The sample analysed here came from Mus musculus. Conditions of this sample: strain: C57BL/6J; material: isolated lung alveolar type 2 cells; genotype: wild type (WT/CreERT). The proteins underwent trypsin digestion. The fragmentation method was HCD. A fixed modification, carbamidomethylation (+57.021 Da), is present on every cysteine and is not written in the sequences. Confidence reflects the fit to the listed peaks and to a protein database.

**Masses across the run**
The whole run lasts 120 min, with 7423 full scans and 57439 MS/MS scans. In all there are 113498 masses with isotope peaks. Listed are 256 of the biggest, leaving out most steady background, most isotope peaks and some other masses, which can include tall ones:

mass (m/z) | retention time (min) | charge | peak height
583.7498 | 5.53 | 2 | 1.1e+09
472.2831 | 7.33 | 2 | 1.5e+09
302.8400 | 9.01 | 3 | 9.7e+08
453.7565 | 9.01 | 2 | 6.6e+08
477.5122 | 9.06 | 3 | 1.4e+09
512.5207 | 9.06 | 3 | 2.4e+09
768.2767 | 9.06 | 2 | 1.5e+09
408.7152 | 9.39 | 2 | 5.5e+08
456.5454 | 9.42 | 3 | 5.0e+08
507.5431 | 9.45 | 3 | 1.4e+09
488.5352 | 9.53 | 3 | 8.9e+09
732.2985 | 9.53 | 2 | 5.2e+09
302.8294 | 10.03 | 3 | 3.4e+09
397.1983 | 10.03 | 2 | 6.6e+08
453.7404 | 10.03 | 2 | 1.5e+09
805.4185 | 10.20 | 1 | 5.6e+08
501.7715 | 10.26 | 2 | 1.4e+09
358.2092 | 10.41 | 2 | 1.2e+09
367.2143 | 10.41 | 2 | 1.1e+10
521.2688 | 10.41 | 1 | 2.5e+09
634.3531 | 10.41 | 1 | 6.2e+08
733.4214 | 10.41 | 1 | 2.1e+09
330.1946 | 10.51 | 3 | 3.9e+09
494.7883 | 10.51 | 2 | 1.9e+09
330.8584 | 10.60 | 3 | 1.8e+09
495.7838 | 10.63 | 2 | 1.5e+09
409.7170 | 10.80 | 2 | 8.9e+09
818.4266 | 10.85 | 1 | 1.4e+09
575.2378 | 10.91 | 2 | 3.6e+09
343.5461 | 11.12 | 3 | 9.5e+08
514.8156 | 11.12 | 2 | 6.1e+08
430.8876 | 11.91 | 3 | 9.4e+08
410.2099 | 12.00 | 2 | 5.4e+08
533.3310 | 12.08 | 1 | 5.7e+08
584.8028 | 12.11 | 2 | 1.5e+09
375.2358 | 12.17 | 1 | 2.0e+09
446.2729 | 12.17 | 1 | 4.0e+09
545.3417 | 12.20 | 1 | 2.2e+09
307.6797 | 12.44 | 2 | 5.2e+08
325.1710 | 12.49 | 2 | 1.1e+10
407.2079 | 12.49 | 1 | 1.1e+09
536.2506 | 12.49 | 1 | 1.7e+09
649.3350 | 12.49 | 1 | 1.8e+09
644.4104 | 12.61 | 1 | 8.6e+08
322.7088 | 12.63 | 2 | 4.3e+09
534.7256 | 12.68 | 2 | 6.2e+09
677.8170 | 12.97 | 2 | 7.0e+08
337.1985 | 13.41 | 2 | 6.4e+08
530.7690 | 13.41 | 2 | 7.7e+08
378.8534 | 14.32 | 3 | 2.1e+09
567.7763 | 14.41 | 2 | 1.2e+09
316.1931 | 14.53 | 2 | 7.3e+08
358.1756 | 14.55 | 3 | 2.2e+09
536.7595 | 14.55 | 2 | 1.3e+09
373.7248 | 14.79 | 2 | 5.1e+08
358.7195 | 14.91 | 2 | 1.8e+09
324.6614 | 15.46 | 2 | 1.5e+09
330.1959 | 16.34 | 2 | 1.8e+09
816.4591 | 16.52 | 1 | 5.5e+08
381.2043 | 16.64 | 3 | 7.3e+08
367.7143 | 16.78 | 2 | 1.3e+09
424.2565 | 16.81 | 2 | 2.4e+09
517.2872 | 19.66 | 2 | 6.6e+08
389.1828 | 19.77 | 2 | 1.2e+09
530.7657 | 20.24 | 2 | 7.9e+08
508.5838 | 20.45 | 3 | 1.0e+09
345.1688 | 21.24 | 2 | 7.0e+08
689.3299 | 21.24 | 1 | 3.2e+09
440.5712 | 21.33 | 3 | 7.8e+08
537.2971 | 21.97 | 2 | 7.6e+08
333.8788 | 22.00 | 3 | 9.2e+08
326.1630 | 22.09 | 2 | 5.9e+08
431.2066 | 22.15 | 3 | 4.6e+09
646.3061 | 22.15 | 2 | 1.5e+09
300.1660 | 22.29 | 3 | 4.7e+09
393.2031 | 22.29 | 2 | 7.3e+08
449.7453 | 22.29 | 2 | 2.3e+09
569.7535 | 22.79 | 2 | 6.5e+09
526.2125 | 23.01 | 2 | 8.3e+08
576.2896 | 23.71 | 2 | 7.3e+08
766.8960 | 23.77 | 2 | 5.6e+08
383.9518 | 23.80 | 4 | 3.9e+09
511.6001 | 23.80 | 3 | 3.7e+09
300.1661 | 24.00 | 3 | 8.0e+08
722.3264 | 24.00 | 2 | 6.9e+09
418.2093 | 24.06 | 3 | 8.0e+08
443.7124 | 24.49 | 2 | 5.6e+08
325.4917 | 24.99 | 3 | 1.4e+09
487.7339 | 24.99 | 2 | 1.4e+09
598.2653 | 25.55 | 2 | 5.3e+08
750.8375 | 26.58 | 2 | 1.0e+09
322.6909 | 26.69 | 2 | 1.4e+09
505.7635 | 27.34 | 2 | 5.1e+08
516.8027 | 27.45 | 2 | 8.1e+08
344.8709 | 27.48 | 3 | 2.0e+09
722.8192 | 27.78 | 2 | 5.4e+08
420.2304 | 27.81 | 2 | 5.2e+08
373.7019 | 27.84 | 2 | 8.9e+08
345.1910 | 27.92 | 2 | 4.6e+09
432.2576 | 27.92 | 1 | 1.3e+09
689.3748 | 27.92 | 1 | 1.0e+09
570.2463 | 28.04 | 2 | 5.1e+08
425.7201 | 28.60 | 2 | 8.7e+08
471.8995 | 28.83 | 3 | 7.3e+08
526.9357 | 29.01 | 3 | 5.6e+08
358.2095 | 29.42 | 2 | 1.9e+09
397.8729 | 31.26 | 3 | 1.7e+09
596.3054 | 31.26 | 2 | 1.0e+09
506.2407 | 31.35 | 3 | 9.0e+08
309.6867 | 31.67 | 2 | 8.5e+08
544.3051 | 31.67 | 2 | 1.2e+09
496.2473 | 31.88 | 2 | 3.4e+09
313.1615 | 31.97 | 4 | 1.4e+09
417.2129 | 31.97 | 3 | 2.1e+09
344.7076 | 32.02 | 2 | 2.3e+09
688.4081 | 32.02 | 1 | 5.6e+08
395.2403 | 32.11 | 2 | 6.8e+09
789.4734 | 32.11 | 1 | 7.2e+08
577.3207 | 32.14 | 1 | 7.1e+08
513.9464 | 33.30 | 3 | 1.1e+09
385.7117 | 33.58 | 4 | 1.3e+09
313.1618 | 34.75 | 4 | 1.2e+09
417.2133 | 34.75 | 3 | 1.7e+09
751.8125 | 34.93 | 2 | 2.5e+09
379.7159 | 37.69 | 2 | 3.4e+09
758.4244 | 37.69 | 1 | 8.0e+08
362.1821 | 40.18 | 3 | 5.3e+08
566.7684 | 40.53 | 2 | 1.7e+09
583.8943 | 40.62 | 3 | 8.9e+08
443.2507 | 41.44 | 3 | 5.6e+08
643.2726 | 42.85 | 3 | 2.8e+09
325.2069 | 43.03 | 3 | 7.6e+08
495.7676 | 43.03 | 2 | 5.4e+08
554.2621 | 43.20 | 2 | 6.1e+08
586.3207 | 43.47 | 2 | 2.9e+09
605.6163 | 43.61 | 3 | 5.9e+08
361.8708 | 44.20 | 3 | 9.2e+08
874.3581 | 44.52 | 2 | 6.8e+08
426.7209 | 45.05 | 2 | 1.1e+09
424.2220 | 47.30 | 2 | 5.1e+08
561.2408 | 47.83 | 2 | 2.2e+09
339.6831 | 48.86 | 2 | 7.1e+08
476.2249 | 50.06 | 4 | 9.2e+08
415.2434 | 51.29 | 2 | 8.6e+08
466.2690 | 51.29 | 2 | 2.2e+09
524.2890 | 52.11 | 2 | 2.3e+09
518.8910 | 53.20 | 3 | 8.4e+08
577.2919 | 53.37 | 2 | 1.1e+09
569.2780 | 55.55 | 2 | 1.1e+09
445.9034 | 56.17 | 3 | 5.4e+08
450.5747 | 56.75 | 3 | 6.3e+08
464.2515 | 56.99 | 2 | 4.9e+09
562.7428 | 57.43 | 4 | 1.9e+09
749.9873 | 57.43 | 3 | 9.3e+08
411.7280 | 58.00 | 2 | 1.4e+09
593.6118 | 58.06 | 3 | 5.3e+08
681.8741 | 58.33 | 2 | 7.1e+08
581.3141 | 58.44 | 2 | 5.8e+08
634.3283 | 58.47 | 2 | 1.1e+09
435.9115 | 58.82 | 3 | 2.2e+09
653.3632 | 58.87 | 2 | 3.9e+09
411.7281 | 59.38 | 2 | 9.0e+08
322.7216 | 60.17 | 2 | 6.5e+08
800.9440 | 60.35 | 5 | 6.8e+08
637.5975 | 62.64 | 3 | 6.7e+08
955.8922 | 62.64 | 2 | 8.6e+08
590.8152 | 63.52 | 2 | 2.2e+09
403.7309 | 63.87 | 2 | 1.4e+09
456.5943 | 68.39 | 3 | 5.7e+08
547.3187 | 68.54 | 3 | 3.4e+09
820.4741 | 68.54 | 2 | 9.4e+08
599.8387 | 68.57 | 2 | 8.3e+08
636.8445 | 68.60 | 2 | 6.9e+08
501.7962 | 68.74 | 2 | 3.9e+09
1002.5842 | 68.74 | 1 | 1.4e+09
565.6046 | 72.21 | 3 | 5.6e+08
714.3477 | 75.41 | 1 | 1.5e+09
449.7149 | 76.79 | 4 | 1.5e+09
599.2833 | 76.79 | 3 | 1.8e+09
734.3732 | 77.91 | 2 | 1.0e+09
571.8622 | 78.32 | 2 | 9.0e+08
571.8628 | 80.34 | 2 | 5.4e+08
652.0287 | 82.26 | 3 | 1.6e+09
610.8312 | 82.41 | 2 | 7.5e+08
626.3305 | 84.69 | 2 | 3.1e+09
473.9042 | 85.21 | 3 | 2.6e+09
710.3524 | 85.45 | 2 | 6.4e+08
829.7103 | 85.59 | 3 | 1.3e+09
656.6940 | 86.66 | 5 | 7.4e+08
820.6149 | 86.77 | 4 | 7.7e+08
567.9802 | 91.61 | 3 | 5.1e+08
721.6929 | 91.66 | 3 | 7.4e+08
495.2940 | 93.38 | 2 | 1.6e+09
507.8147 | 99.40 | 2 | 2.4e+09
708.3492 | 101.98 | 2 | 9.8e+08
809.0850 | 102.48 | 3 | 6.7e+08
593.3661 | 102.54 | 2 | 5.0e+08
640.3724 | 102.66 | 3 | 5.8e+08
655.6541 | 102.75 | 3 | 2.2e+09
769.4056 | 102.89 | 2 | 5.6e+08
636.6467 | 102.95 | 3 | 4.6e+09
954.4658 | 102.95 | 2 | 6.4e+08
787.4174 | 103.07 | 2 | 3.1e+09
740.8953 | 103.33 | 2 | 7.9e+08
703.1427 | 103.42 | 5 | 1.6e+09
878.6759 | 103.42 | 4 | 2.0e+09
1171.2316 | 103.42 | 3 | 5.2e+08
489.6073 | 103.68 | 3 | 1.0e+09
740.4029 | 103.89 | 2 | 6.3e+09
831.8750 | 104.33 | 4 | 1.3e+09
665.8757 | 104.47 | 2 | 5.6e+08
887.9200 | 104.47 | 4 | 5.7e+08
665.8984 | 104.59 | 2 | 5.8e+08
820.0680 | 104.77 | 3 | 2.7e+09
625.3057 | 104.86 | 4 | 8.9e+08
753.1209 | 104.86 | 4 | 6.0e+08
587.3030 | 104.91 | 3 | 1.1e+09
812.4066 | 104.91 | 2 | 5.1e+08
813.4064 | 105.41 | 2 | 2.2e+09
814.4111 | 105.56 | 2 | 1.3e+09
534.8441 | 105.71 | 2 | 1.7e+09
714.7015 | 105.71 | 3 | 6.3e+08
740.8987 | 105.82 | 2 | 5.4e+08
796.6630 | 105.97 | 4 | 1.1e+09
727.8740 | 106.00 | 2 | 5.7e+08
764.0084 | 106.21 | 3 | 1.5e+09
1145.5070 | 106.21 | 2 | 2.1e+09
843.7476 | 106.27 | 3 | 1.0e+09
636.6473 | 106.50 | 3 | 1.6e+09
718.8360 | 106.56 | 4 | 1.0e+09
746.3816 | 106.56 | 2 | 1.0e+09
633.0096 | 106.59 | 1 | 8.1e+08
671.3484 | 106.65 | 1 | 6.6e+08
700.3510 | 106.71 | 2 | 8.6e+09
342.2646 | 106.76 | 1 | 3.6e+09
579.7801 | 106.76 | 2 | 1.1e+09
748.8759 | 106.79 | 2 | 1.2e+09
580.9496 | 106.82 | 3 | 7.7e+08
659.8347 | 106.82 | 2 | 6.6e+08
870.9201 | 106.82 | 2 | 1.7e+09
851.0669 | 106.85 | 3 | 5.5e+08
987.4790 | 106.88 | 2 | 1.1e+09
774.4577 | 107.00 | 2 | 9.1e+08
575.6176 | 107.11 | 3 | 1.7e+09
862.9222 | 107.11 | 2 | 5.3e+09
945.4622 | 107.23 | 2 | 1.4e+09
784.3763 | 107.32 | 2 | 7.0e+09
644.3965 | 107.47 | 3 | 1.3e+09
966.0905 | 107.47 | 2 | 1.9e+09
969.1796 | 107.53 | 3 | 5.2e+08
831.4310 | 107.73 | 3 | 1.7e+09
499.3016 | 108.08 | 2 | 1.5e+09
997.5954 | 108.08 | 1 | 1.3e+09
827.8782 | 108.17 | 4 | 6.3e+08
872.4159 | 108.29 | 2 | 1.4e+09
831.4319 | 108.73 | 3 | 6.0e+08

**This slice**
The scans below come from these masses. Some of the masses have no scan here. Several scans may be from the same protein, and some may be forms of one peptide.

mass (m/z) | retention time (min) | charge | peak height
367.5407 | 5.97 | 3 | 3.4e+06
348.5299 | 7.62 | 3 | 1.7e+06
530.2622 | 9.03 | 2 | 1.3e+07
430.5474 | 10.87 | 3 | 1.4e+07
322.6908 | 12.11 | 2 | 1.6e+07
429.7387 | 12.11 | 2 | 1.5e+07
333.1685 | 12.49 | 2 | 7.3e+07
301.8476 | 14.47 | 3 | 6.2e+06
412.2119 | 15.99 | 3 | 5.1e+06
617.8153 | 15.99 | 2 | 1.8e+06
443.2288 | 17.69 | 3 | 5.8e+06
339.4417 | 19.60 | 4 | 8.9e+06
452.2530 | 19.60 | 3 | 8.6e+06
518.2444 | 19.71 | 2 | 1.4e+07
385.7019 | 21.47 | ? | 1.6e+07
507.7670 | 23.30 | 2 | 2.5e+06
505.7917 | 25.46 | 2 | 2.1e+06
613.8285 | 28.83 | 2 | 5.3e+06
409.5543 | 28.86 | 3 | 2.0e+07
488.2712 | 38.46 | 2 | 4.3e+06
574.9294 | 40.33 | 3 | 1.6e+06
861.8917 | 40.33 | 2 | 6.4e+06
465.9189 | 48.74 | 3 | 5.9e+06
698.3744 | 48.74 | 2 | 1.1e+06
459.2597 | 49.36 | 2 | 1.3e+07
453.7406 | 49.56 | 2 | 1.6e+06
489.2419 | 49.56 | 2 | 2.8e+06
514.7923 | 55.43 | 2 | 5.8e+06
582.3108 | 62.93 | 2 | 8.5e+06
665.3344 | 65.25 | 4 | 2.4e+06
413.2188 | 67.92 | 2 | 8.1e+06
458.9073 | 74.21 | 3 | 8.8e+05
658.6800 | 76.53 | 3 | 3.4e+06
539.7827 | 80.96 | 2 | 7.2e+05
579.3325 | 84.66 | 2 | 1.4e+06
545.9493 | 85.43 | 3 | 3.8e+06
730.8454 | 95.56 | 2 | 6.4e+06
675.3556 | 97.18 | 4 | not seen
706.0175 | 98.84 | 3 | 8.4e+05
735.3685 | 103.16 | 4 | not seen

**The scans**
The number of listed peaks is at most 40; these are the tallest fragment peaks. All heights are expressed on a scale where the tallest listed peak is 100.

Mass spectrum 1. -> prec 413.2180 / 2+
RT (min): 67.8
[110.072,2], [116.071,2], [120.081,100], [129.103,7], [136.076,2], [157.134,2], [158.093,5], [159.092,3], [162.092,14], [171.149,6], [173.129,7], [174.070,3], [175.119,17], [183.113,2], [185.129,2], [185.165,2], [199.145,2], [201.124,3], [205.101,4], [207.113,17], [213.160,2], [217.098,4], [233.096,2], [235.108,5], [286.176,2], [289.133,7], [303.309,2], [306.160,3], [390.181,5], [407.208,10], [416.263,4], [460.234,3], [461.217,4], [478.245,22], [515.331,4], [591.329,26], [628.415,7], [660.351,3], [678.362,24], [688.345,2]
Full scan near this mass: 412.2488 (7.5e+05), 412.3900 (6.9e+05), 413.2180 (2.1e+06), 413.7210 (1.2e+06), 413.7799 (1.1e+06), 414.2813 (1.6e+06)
What it could be:
#1 FSLATMR: 0.99
Marked peaks:
* 175.119 = y1
* 306.160 = y2
* 407.208 = y3
* 478.245 = y4
* 591.329 = y5
* 678.362 = y6
* 235.108 = b2
* 158.093 = y1-NH3
* 289.133 = y2-NH3
* 390.181 = y3-NH3
* 460.234 = y4-H2O
* 461.217 = y4-NH3
* 660.351 = y6-H2O
* 217.098 = b2-H2O
* 207.113 = a2
* 157.134 = int LA-CO
* 173.129 = int SL-CO
* 183.113 = int SL-H2O
* 185.129 = int LA
* 201.124 = int SL
* 205.101 = int TM-CO
* 233.096 = int TM
* 286.176 = int LAT
* 120.081 = Imm-F

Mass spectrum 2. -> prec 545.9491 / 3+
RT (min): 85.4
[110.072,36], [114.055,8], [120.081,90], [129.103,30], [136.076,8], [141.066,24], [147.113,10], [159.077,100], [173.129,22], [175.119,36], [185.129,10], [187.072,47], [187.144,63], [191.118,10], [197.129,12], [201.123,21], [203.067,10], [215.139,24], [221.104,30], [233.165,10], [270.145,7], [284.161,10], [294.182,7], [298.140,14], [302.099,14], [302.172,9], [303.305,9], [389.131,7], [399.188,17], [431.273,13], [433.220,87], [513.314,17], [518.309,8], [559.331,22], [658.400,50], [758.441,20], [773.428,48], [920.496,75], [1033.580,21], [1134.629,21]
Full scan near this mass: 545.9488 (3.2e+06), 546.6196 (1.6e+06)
What it could be:
#1 DADSITLFDVQQKR: 0.99
Marked peaks:
* 175.119 = y1
* 431.273 = y3
* 559.331 = y4
* 658.400 = y5
* 773.428 = y6
* 920.496 = y7
* 1033.580 = y8
* 1134.629 = y9
* 187.072 = b2
* 302.099 = b3
* 389.131 = b4
* 159.077 = a2
* 173.129 = int SI-CO
* 187.144 = int IT-CO
* 197.129 = int IT-H2O
* 201.123 = int SI
* 203.067 = int DS
* 215.139 = int IT
* 284.161 = int SIT-H2O
* 302.172 = int SIT
* 120.081 = Imm-F

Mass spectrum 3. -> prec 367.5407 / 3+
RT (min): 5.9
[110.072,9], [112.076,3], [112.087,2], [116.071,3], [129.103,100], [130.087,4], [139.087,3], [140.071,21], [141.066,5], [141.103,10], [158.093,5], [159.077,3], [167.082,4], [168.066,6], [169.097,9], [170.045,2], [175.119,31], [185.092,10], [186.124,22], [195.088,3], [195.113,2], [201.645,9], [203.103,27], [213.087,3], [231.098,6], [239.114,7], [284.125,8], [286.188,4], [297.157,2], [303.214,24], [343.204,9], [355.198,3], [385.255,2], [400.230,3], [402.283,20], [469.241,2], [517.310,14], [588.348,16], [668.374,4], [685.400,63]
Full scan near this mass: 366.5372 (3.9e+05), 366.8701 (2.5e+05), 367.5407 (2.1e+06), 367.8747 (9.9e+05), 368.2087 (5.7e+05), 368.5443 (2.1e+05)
What it could be:
#1 TEGKPADVKR: 0.99
Marked peaks:
* 175.119 = y1
* 303.214 = y2
* 402.283 = y3
* 201.645 = y3^2+
* 517.310 = y4
* 588.348 = y5
* 685.400 = y6
* 343.204 = y6^2+
* 231.098 = b2
* 158.093 = y1-NH3
* 286.188 = y2-NH3
* 385.255 = y3-NH3
* 668.374 = y6-NH3
* 213.087 = b2-H2O
* 203.103 = a2
* 141.103 = int PA-CO
* 169.097 = int PA
* 186.124 = int GK
* 284.125 = int PAD
* 112.087 = Imm-R-NH3

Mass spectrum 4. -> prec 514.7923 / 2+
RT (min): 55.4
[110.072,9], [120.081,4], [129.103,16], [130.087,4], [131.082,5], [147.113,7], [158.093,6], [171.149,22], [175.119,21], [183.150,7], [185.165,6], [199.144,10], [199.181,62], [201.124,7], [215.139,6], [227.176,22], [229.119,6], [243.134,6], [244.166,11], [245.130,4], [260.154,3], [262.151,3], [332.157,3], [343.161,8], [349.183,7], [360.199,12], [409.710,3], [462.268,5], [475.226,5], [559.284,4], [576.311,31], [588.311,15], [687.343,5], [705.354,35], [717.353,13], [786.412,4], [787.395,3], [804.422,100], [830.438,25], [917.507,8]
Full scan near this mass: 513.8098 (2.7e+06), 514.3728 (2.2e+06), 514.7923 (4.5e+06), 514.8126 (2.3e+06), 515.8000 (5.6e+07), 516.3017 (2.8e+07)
What it could be:
#1 VVLEIDNAR: 0.99
Marked peaks:
* 175.119 = y1
* 360.199 = y3
* 475.226 = y4
* 588.311 = y5
* 717.353 = y6
* 830.438 = y7
* 199.144 = b2
* 158.093 = y1-NH3
* 171.149 = a2
* 343.161 = int IDN

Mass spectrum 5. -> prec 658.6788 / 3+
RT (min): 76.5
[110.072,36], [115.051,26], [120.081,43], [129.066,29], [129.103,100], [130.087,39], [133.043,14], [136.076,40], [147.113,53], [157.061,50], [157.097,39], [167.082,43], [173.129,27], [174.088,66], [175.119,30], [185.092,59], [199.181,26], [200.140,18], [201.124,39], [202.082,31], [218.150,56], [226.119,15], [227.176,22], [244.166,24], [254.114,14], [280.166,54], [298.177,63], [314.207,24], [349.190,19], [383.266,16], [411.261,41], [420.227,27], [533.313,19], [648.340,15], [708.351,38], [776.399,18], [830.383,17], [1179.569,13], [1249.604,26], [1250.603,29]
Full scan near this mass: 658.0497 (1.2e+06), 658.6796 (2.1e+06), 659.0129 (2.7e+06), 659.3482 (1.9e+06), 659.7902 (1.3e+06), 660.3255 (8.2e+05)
What it could be:
#1 NSPSLLIACNKQDIAMAK: 0.99
Marked peaks:
* 147.113 = y1
* 218.150 = y2
* 349.190 = y3
* 420.227 = y4
* 533.313 = y5
* 648.340 = y6
* 776.399 = y7
* 1249.604 = y11
* 202.082 = b2
* 129.103 = y1-H2O
* 130.087 = y1-NH3
* 200.140 = y2-H2O
* 201.124 = y2-NH3
* 174.088 = a2
* 280.166 = int PSL-H2O
* 298.177 = int PSL
* 314.207 = int SLL
* 411.261 = int PSLL
* 133.043 = Imm-C(cam)
* 1250.603 = y11 13C

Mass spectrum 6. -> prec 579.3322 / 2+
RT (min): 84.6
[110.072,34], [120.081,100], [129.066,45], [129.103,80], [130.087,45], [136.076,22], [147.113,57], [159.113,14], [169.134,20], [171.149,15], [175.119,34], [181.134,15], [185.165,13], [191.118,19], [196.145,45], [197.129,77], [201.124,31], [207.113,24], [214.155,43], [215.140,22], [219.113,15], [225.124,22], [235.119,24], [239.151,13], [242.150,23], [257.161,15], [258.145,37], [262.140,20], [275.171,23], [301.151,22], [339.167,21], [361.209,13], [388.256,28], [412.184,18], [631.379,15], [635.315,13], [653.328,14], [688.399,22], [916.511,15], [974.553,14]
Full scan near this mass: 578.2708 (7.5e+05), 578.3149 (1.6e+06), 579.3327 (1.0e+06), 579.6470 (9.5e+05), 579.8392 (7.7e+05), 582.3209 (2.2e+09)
What it could be:
#1 QIDLNSVLQK: 0.98
Marked peaks:
* 147.113 = y1
* 275.171 = y2
* 388.256 = y3
* 688.399 = y6
* 916.511 = y8
* 242.150 = b2
* 129.103 = y1-H2O
* 130.087 = y1-NH3
* 257.161 = y2-H2O
* 258.145 = y2-NH3
* 225.124 = b2-NH3
* 339.167 = b3-H2O
* 653.328 = b6-H2O
* 214.155 = a2
* 301.151 = int NSV

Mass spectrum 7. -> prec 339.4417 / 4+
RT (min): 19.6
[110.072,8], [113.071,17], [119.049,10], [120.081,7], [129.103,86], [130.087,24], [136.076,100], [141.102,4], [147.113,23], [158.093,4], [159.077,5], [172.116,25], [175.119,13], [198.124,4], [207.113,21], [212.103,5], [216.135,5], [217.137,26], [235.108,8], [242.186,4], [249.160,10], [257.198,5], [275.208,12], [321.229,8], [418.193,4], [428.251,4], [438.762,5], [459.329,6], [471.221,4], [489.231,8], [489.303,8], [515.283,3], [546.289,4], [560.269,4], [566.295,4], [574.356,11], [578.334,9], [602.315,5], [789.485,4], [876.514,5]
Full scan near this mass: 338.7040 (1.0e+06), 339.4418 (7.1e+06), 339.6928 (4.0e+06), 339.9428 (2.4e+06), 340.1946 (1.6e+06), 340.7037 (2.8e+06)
What it could be:
#1 MIYASSKDAIKK: 0.99
Marked peaks:
* 147.113 = y1
* 275.208 = y2
* 459.329 = y4
* 574.356 = y5
* 789.485 = y7
* 876.514 = y8
* 438.762 = y8^2+
* 129.103 = y1-H2O
* 130.087 = y1-NH3
* 257.198 = y2-H2O
* 217.137 = a2
* 159.077 = int AS
* 198.124 = int SK-H2O
* 207.113 = int YA-CO
* 216.135 = int SK
* 235.108 = int YA
* 242.186 = int IK
* 418.193 = int SSKD
* 428.251 = int KDAI
* 136.076 = Imm-Y

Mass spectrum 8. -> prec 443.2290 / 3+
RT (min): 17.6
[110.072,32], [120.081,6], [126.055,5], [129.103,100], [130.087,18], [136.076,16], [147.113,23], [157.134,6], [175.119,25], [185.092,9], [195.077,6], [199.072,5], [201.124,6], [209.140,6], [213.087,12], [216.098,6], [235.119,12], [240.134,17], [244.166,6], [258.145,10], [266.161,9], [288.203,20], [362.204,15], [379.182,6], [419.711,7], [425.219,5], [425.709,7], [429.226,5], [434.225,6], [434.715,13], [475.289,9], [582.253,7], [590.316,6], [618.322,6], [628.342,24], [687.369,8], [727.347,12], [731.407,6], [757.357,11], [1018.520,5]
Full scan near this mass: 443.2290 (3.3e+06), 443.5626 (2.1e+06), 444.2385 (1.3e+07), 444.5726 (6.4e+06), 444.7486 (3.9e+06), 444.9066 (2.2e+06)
What it could be:
#1 DPHKYPDISQK: 0.99
Marked peaks:
* 147.113 = y1
* 362.204 = y3
* 475.289 = y4
* 590.316 = y5
* 687.369 = y6
* 213.087 = b2
* 129.103 = y1-H2O
* 130.087 = y1-NH3
* 258.145 = y2-NH3
* 195.077 = b2-H2O
* 185.092 = a2
* 429.226 = int HKY
* 110.072 = Imm-H
* 136.076 = Imm-Y

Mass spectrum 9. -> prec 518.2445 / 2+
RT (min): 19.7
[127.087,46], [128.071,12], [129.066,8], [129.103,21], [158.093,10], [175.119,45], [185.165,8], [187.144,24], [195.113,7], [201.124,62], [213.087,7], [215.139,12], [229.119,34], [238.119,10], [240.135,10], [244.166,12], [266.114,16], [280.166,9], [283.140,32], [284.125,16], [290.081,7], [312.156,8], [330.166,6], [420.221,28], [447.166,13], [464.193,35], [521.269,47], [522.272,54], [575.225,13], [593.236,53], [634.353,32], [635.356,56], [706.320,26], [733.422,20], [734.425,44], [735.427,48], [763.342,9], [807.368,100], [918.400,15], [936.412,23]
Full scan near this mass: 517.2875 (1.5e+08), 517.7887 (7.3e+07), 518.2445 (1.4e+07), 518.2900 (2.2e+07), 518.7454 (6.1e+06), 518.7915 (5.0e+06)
What it could be:
#1 VETLECER: 0.99
Marked peaks:
* 175.119 = y1
* 464.193 = y3
* 593.236 = y4
* 706.320 = y5
* 807.368 = y6
* 936.412 = y7
* 229.119 = b2
* 330.166 = b3
* 158.093 = y1-NH3
* 447.166 = y3-NH3
* 575.225 = y4-H2O
* 918.400 = y7-H2O
* 312.156 = b3-H2O
* 201.124 = a2
* 187.144 = int TL-CO
* 215.139 = int TL
* 290.081 = int EC

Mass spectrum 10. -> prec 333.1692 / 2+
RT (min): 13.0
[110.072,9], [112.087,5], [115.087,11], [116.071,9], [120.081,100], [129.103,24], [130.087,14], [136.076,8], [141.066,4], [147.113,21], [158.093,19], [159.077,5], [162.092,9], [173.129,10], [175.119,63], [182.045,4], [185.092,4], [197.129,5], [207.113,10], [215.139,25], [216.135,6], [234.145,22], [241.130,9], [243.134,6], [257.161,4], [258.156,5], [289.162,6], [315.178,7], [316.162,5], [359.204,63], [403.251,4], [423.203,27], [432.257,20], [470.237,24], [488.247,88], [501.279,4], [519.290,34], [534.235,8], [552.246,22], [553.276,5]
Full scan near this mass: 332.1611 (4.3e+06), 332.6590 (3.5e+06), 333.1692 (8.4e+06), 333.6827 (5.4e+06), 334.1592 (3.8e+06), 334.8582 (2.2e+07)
What it could be: unknown

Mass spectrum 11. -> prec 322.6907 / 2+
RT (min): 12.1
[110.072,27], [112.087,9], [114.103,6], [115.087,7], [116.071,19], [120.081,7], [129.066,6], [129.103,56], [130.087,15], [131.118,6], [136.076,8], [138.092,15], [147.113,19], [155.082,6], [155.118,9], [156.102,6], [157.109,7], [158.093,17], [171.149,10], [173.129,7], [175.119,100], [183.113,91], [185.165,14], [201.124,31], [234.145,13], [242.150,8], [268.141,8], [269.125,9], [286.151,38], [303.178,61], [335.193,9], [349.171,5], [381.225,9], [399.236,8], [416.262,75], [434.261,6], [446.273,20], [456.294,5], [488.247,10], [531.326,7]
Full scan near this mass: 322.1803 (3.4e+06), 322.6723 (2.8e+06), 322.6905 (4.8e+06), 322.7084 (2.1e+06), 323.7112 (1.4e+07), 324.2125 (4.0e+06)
What it could be: no peptide assigned

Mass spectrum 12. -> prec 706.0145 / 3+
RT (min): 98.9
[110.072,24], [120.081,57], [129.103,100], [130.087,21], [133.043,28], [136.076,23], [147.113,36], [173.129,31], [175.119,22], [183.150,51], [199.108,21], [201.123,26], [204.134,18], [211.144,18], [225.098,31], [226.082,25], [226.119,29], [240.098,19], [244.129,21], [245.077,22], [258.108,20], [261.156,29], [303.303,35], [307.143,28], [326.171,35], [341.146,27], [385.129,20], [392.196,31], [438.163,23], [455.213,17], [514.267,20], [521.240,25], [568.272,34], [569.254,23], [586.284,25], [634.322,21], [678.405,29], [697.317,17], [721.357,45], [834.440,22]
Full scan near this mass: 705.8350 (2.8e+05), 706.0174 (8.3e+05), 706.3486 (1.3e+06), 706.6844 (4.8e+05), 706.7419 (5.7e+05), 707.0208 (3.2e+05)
What it could be:
#1 QEQSLPIDENQLSLEMNK: 0.99
Marked peaks:
* 147.113 = y1
* 261.156 = y2
* 392.196 = y3
* 521.240 = y4
* 634.322 = y5
* 721.357 = y6
* 834.440 = y7
* 258.108 = b2
* 586.284 = b5
* 129.103 = y1-H2O
* 130.087 = y1-NH3
* 244.129 = y2-NH3
* 240.098 = b2-H2O
* 568.272 = b5-H2O
* 569.254 = b5-NH3
* 326.171 = int PID
* 455.213 = int PIDE
* 697.317 = int PIDENQ

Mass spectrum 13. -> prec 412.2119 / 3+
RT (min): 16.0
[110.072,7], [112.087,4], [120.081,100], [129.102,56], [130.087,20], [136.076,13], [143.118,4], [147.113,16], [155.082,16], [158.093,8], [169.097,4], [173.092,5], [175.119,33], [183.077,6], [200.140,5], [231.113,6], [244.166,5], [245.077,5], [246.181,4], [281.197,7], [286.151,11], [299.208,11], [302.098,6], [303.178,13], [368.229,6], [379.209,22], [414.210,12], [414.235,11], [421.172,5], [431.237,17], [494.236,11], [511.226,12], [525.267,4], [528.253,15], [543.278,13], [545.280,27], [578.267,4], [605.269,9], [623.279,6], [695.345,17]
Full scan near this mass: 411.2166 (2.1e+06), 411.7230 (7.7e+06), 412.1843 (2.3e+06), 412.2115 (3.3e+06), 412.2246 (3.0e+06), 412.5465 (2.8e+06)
What it could be:
#1 KAVDEFNQQR: 0.99
Marked peaks:
* 175.119 = y1
* 303.178 = y2
* 431.237 = y3
* 545.280 = y4
* 200.140 = b2
* 299.208 = b3
* 414.235 = b4
* 543.278 = b5
* 158.093 = y1-NH3
* 286.151 = y2-NH3
* 414.210 = y3-NH3
* 528.253 = y4-NH3
* 281.197 = b3-H2O
* 525.267 = b5-H2O
* 245.077 = int DE
* 112.087 = Imm-R-NH3
* 120.081 = Imm-F

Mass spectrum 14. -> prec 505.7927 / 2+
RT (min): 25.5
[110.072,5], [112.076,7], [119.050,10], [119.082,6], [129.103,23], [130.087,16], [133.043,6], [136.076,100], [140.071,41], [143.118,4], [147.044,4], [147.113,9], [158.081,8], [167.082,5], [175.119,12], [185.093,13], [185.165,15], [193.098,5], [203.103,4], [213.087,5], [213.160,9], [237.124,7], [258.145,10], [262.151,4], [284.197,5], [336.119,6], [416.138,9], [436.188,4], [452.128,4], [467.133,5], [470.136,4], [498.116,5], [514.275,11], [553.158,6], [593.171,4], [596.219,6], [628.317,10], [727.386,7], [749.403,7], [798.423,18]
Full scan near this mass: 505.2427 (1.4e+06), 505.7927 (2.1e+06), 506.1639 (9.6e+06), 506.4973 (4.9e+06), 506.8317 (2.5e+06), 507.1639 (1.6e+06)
What it could be:
#1 VLAVNPQNR: 0.99
Marked peaks:
* 175.119 = y1
* 514.275 = y4
* 628.317 = y5
* 727.386 = y6
* 798.423 = y7
* 213.160 = b2
* 284.197 = b3
* 185.165 = a2

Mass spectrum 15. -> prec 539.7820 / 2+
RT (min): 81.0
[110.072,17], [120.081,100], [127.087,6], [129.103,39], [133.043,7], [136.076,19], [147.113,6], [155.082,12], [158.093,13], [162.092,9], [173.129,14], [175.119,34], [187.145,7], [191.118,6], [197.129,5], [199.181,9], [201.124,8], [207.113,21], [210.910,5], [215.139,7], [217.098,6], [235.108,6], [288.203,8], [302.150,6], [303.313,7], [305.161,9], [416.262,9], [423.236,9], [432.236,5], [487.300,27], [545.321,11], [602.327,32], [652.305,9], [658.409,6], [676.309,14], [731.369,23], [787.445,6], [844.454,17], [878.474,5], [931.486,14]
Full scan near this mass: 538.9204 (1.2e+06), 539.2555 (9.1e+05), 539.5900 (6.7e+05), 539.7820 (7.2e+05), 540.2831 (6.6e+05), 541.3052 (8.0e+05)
What it could be:
#1 FSLEDAGALR: 0.99
Marked peaks:
* 175.119 = y1
* 288.203 = y2
* 416.262 = y4
* 487.300 = y5
* 602.327 = y6
* 731.369 = y7
* 844.454 = y8
* 931.486 = y9
* 235.108 = b2
* 158.093 = y1-NH3
* 217.098 = b2-H2O
* 207.113 = a2
* 173.129 = int SL-CO
* 201.124 = int SL
* 120.081 = Imm-F

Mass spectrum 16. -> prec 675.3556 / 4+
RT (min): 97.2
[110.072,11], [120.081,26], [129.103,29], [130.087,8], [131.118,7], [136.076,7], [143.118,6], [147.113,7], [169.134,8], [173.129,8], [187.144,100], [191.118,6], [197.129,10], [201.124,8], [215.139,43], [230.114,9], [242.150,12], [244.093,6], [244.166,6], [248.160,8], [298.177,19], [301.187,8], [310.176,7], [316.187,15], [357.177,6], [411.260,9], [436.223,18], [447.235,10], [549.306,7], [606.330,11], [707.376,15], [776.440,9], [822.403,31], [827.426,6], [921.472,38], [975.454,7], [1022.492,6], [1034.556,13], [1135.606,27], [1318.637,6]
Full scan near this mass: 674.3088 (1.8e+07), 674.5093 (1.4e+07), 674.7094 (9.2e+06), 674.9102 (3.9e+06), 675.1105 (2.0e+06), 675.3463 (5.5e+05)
What it could be:
#1 LQTQLNELQAQLSQKEQAAEHYK: 0.90
Marked peaks:
* 147.113 = y1
* 310.176 = y2
* 447.235 = y3
* 975.454 = y8
* 1318.637 = y11
* 242.150 = b2
* 827.426 = b7
* 129.103 = y1-H2O
* 130.087 = y1-NH3
* 110.072 = Imm-H
* 136.076 = Imm-Y
Probable co-eluting peptide: TLTIVDTGIGMTK/2 at m/z 675.38, with b2 215.139, y2 248.160, b3 316.187, y4 436.223, y5 549.306, y6 606.330, y7 707.376, y8 822.403, y9 921.472, y10 1034.556, y11 1135.606

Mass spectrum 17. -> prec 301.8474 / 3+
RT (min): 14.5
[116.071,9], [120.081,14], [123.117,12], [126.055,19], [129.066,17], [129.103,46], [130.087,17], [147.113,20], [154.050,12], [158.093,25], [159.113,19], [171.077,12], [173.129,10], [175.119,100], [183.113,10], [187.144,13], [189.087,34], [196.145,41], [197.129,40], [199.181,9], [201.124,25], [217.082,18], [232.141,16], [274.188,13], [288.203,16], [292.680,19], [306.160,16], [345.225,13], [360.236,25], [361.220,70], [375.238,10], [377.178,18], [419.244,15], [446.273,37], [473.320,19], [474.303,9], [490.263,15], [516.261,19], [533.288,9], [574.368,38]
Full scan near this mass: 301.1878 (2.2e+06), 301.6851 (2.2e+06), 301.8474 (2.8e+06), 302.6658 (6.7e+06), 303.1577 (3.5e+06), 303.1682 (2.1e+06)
What it could be:
#1 LSETLGRK: 0.80
#2 KLSETLGR: 0.20
Marked peaks under the best match:
* 147.113 = y1
* 360.236 = y3
* 473.320 = y4
* 574.368 = y5
* 201.124 = b2
* 129.103 = y1-H2O
* 130.087 = y1-NH3
* 183.113 = b2-H2O
* 173.129 = a2

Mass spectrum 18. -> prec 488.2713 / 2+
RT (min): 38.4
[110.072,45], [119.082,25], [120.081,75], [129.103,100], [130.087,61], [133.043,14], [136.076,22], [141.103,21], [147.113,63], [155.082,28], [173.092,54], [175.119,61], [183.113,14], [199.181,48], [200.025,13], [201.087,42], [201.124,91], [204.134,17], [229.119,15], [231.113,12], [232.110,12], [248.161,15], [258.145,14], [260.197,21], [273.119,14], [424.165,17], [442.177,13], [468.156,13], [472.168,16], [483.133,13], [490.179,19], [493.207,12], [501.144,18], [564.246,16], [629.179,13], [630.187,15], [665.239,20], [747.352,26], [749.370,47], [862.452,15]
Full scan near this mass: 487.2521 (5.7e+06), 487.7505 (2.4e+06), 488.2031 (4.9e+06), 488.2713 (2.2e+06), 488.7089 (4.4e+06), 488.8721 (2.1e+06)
What it could be:
#1 ILSDDTALK: 0.99
Marked peaks:
* 147.113 = y1
* 260.197 = y2
* 749.370 = y7
* 862.452 = y8
* 129.103 = y1-H2O
* 130.087 = y1-NH3
* 199.181 = a2

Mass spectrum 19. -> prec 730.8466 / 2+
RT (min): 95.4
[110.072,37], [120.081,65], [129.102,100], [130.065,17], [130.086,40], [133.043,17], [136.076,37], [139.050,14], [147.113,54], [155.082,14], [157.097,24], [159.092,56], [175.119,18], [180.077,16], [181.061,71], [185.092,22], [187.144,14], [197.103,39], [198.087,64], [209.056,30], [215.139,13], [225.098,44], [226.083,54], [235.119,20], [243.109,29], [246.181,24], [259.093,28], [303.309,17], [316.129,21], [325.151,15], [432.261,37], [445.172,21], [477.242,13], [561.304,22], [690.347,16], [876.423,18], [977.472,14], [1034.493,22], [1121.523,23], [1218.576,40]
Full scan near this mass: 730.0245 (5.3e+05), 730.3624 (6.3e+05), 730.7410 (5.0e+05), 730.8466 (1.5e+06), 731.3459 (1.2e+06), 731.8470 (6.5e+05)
What it could be:
#1 QNPSGTWEEWVK: 0.99
Marked peaks:
* 147.113 = y1
* 246.181 = y2
* 432.261 = y3
* 561.304 = y4
* 690.347 = y5
* 876.423 = y6
* 977.472 = y7
* 1034.493 = y8
* 1121.523 = y9
* 1218.576 = y10
* 243.109 = b2
* 129.102 = y1-H2O
* 130.086 = y1-NH3
* 225.098 = b2-H2O
* 226.083 = b2-NH3
* 445.172 = int WEE
* 159.092 = Imm-W

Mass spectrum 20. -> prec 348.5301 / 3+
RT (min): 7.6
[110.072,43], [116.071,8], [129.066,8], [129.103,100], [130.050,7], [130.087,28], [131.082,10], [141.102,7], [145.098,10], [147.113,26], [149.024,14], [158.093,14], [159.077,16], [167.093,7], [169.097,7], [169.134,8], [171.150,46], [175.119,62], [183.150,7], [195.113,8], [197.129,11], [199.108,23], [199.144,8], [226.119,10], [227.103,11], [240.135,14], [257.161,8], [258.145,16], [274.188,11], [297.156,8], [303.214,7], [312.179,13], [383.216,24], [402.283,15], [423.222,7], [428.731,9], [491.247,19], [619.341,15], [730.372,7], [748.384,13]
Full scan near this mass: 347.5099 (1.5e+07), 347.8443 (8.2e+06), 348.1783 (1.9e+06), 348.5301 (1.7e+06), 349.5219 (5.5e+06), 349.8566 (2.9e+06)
What it could be:
#1 VVPEKGTADK: 0.99
Marked peaks:
* 147.113 = y1
* 167.093 = y3^2+
* 491.247 = y5
* 619.341 = y6
* 748.384 = y7
* 423.222 = y8^2+
* 199.144 = b2
* 129.103 = y1-H2O
* 130.087 = y1-NH3
* 730.372 = y7-H2O
* 171.150 = a2

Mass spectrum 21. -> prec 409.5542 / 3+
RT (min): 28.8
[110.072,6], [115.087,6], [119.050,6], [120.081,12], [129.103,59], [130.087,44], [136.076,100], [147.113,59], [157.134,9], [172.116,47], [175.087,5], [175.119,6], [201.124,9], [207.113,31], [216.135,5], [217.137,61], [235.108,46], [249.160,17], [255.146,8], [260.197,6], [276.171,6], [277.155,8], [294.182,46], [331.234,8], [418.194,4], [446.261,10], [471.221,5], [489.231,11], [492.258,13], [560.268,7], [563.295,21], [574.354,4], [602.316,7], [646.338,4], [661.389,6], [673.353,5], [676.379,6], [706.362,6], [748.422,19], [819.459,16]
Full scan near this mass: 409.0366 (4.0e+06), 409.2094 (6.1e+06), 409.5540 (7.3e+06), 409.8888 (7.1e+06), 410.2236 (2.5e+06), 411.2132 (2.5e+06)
Compared with scan 7, this peptide measures about 128.10 Da lighter. Shared peaks include that scan's y1. Shifted by that mass: scan 7's y4 to 331.234 (y3 here), y5 to 446.261 (y4 here), y7 to 661.389 (y6 here), y8 to 748.422 (y7 here).
What it could be:
#1 MIYASSKDAIK: 0.99
Marked peaks:
* 147.113 = y1
* 260.197 = y2
* 331.234 = y3
* 446.261 = y4
* 574.354 = y5
* 661.389 = y6
* 748.422 = y7
* 819.459 = y8
* 129.103 = y1-H2O
* 130.087 = y1-NH3
* 217.137 = a2
* 207.113 = int YA-CO
* 216.135 = int SK
* 235.108 = int YA
* 249.160 = int IY-CO
* 277.155 = int IY
* 418.194 = int SSKD
* 136.076 = Imm-Y

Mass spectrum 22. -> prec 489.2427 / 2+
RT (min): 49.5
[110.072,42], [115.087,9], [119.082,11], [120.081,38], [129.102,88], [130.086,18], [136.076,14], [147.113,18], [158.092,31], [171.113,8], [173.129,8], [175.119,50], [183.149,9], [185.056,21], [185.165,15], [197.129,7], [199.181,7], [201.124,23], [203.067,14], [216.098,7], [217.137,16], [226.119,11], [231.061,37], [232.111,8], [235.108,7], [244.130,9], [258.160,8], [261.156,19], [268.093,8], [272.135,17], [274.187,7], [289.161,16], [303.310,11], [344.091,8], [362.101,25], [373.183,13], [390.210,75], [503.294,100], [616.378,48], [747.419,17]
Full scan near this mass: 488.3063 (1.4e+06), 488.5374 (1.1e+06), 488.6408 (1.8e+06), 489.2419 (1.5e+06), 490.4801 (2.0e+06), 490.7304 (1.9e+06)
What it could be:
#1 DDMLITGGR: 0.99
Marked peaks:
* 175.119 = y1
* 289.161 = y3
* 390.210 = y4
* 503.294 = y5
* 616.378 = y6
* 747.419 = y7
* 231.061 = b2
* 362.101 = b3
* 158.092 = y1-NH3
* 272.135 = y3-NH3
* 373.183 = y4-NH3
* 344.091 = b3-H2O
* 203.067 = a2
* 216.098 = int TGG

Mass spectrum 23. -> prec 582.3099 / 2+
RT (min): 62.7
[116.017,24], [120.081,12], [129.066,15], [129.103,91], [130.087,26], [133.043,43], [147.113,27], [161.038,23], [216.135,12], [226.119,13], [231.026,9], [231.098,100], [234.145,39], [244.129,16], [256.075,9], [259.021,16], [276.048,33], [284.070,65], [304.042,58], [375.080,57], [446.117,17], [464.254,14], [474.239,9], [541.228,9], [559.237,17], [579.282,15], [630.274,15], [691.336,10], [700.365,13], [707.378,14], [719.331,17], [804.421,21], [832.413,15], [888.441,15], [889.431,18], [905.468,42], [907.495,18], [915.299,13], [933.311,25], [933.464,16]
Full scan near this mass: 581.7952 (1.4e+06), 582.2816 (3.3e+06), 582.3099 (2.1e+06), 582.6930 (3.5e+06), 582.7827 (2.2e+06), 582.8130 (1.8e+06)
What it could be:
#1 GAQSLKDMVSK: 0.99
Marked peaks:
* 147.113 = y1
* 234.145 = y2
* 464.254 = y4
* 579.282 = y5
* 707.378 = y6
* 907.495 = y8
* 129.066 = b2
* 700.365 = b7
* 129.103 = y1-H2O
* 130.087 = y1-NH3
* 216.135 = y2-H2O

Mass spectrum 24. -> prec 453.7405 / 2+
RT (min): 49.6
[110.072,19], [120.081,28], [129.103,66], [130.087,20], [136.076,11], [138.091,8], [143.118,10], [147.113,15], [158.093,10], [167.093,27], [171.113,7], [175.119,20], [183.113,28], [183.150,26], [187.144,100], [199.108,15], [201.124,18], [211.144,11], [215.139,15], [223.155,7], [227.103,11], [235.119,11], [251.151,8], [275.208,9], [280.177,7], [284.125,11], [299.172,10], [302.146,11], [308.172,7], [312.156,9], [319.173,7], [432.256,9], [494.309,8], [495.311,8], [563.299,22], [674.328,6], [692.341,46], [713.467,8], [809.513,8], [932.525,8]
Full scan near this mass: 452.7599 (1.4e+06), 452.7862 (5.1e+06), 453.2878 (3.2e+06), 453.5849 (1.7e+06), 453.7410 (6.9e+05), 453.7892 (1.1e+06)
What it could be:
#1 TIEMLSGR: 0.99
Marked peaks:
* 175.119 = y1
* 319.173 = y3
* 432.256 = y4
* 563.299 = y5
* 692.341 = y6
* 215.139 = b2
* 158.093 = y1-NH3
* 302.146 = y3-NH3
* 674.328 = y6-H2O
* 187.144 = a2

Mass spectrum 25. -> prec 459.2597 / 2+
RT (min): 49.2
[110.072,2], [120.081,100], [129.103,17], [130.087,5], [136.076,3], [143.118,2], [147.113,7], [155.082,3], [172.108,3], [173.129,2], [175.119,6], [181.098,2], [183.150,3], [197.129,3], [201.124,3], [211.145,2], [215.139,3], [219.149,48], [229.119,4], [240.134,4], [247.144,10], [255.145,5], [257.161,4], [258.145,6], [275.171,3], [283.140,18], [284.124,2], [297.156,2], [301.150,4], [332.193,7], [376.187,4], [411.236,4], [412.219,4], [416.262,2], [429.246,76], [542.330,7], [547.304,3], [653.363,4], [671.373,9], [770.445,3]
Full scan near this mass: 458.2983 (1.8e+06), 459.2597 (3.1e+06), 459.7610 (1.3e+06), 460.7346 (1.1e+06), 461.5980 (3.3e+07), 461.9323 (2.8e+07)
What it could be:
#1 FVEIPGQK: 0.99
Marked peaks:
* 147.113 = y1
* 275.171 = y2
* 332.193 = y3
* 429.246 = y4
* 542.330 = y5
* 671.373 = y6
* 770.445 = y7
* 247.144 = b2
* 376.187 = b3
* 129.103 = y1-H2O
* 130.087 = y1-NH3
* 257.161 = y2-H2O
* 258.145 = y2-NH3
* 411.236 = y4-H2O
* 412.219 = y4-NH3
* 653.363 = y6-H2O
* 219.149 = a2
* 155.082 = int PG
* 183.150 = int IP-CO
* 201.124 = int VE-CO
* 211.145 = int IP
* 229.119 = int VE
* 283.140 = int PGQ
* 120.081 = Imm-F

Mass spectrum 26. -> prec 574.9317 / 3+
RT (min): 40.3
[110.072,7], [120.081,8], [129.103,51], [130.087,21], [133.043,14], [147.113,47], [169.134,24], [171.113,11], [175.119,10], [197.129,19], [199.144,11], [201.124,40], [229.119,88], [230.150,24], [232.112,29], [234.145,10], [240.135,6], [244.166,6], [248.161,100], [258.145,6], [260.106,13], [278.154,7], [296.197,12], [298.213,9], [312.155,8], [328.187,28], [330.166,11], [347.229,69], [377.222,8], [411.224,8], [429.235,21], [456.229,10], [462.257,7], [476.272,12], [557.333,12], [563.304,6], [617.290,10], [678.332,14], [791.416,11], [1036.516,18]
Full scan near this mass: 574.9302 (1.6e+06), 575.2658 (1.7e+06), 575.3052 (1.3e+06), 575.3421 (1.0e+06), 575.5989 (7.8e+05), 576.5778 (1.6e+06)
What it could be:
#1 CVPVVCDSSQESEVK: 0.90
Marked peaks:
* 147.113 = y1
* 462.257 = y4
* 260.106 = b2
* 456.229 = b4
* 129.103 = y1-H2O
* 130.087 = y1-NH3
* 133.043 = a1
* 232.112 = a2
Probable co-eluting peptide: IGSTIDDTISK/2 at m/z 575.31, with b2 171.113, y2 234.145, b3 258.145, y3 347.229, y5 563.304, y6 678.332, y7 791.416, y10 1036.516

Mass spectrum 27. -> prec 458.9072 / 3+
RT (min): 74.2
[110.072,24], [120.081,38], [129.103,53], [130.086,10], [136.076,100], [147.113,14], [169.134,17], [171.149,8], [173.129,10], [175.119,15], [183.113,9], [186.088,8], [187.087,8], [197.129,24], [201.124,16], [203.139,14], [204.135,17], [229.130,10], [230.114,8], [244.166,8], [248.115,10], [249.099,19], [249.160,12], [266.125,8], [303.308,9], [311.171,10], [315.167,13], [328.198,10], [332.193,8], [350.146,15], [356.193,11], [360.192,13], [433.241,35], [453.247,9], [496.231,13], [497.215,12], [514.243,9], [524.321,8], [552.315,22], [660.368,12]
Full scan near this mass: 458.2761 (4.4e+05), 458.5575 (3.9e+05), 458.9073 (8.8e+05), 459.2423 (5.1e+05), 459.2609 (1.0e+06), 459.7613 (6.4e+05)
What it could be:
#1 QHTFIDSLTQGK: 0.99
Marked peaks:
* 147.113 = y1
* 204.135 = y2
* 332.193 = y3
* 433.241 = y4
* 266.125 = b2
* 514.243 = b4
* 129.103 = y1-H2O
* 130.086 = y1-NH3
* 315.167 = y3-NH3
* 248.115 = b2-H2O
* 249.099 = b2-NH3
* 350.146 = b3-NH3
* 496.231 = b4-H2O
* 497.215 = b4-NH3
* 110.072 = Imm-H
* 120.081 = Imm-F

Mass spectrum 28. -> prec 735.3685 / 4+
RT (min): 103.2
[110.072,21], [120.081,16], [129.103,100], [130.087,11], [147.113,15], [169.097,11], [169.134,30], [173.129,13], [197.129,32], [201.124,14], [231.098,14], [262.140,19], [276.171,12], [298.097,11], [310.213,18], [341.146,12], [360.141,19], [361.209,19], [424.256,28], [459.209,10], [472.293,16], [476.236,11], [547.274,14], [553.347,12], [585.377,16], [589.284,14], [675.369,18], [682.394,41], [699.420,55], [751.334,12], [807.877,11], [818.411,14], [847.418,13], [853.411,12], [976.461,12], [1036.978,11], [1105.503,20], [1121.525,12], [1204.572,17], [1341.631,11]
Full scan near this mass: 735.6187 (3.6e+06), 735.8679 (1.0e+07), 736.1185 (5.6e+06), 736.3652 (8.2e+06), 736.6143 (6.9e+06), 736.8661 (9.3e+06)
What it could be: no peptide assigned

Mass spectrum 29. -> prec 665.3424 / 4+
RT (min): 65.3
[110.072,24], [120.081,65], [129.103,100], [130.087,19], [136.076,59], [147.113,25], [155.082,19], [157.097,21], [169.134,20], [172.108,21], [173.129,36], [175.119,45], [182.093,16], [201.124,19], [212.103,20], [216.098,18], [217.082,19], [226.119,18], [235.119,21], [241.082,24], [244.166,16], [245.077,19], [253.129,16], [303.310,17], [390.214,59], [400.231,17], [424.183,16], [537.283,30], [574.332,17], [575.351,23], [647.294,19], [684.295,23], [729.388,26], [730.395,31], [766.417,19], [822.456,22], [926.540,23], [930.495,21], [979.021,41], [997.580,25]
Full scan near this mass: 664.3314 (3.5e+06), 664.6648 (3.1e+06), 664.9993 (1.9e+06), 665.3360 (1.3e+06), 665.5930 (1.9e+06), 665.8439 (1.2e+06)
What it could be:
#1 QAASSQEPSELEELRGKNESLTVR: 0.60
Marked peaks:
* 175.119 = y1
* 575.351 = y5
* 822.456 = y14^2+
* 930.495 = y16^2+
* 979.021 = y17^2+
* 182.093 = b2-H2O
* 253.129 = b3-H2O
* 684.295 = b7-H2O
* 172.108 = a2

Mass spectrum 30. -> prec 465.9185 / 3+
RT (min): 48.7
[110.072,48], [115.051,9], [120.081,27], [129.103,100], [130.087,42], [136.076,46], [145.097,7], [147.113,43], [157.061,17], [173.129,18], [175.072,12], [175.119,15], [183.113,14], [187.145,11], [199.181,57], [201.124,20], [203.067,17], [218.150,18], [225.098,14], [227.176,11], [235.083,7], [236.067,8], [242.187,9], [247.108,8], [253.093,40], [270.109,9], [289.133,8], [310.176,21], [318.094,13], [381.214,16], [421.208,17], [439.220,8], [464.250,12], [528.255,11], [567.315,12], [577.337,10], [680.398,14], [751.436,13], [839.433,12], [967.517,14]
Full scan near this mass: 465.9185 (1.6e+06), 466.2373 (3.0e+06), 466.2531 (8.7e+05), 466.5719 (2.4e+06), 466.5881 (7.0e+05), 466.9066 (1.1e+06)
What it could be:
#1 ILSDDTALKEYK: 0.99
Marked peaks:
* 147.113 = y1
* 310.176 = y2
* 439.220 = y3
* 567.315 = y4
* 680.398 = y5
* 751.436 = y6
* 967.517 = y8
* 227.176 = b2
* 129.103 = y1-H2O
* 130.087 = y1-NH3
* 421.208 = y3-H2O
* 199.181 = a2
* 318.094 = int SDD
* 136.076 = Imm-Y

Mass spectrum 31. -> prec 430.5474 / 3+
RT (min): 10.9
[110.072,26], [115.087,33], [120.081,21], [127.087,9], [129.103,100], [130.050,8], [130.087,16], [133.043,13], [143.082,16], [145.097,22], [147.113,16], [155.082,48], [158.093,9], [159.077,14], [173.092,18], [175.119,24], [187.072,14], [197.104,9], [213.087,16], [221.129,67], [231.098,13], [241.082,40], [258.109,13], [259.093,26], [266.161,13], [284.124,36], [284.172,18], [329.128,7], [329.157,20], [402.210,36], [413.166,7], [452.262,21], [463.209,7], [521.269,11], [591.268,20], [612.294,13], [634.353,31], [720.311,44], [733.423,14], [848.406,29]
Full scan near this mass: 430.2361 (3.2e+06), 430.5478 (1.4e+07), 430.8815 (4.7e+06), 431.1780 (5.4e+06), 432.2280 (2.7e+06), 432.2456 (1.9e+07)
What it could be:
#1 AADALKEQQCR: 0.99
Marked peaks:
* 175.119 = y1
* 463.209 = y3
* 591.268 = y4
* 720.311 = y5
* 848.406 = y6
* 143.082 = b2
* 258.109 = b3
* 158.093 = y1-NH3
* 115.087 = a2
* 133.043 = Imm-C(cam)

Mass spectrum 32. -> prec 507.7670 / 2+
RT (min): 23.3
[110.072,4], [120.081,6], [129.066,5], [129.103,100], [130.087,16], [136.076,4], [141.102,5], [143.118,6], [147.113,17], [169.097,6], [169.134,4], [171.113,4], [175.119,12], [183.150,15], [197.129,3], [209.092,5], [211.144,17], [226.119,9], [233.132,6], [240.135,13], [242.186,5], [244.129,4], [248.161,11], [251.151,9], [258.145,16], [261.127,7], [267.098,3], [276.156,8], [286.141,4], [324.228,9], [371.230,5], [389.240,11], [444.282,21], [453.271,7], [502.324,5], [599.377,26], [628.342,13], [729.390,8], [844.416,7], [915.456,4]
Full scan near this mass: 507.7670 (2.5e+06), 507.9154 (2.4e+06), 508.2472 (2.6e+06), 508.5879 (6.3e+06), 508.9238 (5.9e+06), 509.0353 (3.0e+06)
What it could be:
#1 VADTPENLR: 0.99
Marked peaks:
* 175.119 = y1
* 628.342 = y5
* 729.390 = y6
* 844.416 = y7
* 915.456 = y8
* 171.113 = b2
* 286.141 = b3
* 143.118 = a2
* 258.145 = a3

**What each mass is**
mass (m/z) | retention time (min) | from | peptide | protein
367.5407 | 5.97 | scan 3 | TEGKPADVKR | Map4
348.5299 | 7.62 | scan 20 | VVPEKGTADK | Rpl4
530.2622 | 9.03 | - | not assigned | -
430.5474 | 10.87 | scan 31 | AADALKEQQCR | Numa1
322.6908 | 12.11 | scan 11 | not assigned | -
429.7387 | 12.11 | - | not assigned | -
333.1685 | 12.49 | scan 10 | not assigned | -
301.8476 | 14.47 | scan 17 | LSETLGRK (uncertain) | Lims1, if the peptide is right
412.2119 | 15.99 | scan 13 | KAVDEFNQQR | Aox3
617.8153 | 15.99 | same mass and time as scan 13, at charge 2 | KAVDEFNQQR | Aox3
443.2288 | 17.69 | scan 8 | DPHKYPDISQK | Aox3
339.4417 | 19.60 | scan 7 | MIYASSKDAIKK | Dstn (or a close relative)
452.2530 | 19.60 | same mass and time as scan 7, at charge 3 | MIYASSKDAIKK | Dstn (or a close relative)
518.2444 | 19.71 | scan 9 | VETLECER | Numa1
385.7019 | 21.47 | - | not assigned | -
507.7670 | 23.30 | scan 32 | VADTPENLR | Nebl (or a close relative)
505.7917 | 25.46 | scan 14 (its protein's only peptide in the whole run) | VLAVNPQNR | Fkbp5 (rests on one peptide)
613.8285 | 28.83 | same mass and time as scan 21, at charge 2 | MIYASSKDAIK | Dstn (or a close relative)
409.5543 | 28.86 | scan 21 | MIYASSKDAIK | Dstn (or a close relative)
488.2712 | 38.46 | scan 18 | ILSDDTALK | Rad23b
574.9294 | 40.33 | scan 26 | CVPVVCDSSQESEVK | Dhrs1
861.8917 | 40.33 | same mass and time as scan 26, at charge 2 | CVPVVCDSSQESEVK | Dhrs1
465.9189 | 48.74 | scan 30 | ILSDDTALKEYK | Rad23b
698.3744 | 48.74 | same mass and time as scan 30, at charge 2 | ILSDDTALKEYK | Rad23b
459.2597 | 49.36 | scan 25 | FVEIPGQK | Ssb
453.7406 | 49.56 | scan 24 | TIEMLSGR | Kcnrg
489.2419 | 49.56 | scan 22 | DDMLITGGR | Aox3 (or a close relative)
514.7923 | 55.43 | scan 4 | VVLEIDNAR | Krt15 (or a close relative), a contaminant
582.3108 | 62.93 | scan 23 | GAQSLKDMVSK | Pgd
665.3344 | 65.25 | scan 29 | QAASSQEPSELEELRGKNESLTVR (uncertain) | Numa1, if the peptide is right
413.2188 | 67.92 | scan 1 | FSLATMR | Cyp2b10 (or a close relative)
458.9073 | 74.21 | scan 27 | QHTFIDSLTQGK | Cyp20a1
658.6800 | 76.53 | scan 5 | NSPSLLIACNKQDIAMAK | Srprb
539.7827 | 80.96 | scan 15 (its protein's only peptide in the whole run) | FSLEDAGALR | Vsig10 (rests on one peptide)
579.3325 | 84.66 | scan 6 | QIDLNSVLQK | Rnaset2b
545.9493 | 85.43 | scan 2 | DADSITLFDVQQKR | Copa
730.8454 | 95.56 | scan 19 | QNPSGTWEEWVK | Aox3
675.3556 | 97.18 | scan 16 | LQTQLNELQAQLSQKEQAAEHYK | Numa1
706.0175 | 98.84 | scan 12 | QEQSLPIDENQLSLEMNK | Mme
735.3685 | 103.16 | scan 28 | not assigned | -

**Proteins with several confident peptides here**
- Scans 7 and 21: 2 peptides of Destrin (Dstn, Q9R0P5). These scans cover residues 115-126 of its 165 residues. Each could also come from a close relative.
- Scans 8, 13, 19 and 22: 4 peptides of Aldehyde oxidase 3 (Aox3, G3X982). These scans cover residues 538-548, 836-844, 987-996 and 1112-1123 of its 1335 residues. 1 of the peptides could also come from a close relative.
- Scans 9, 16 and 31: 3 peptides of Nuclear mitotic apparatus protein 1 (Numa1, E9Q7G0). These scans cover residues 434-441, 719-729 and 1571-1593 of its 2094 residues. Scan 29 may belong here too.
- Scans 18 and 30: 2 peptides of UV excision repair protein RAD23 homolog B (Rad23b, P54728). These scans cover residues 52-63 of its 416 residues.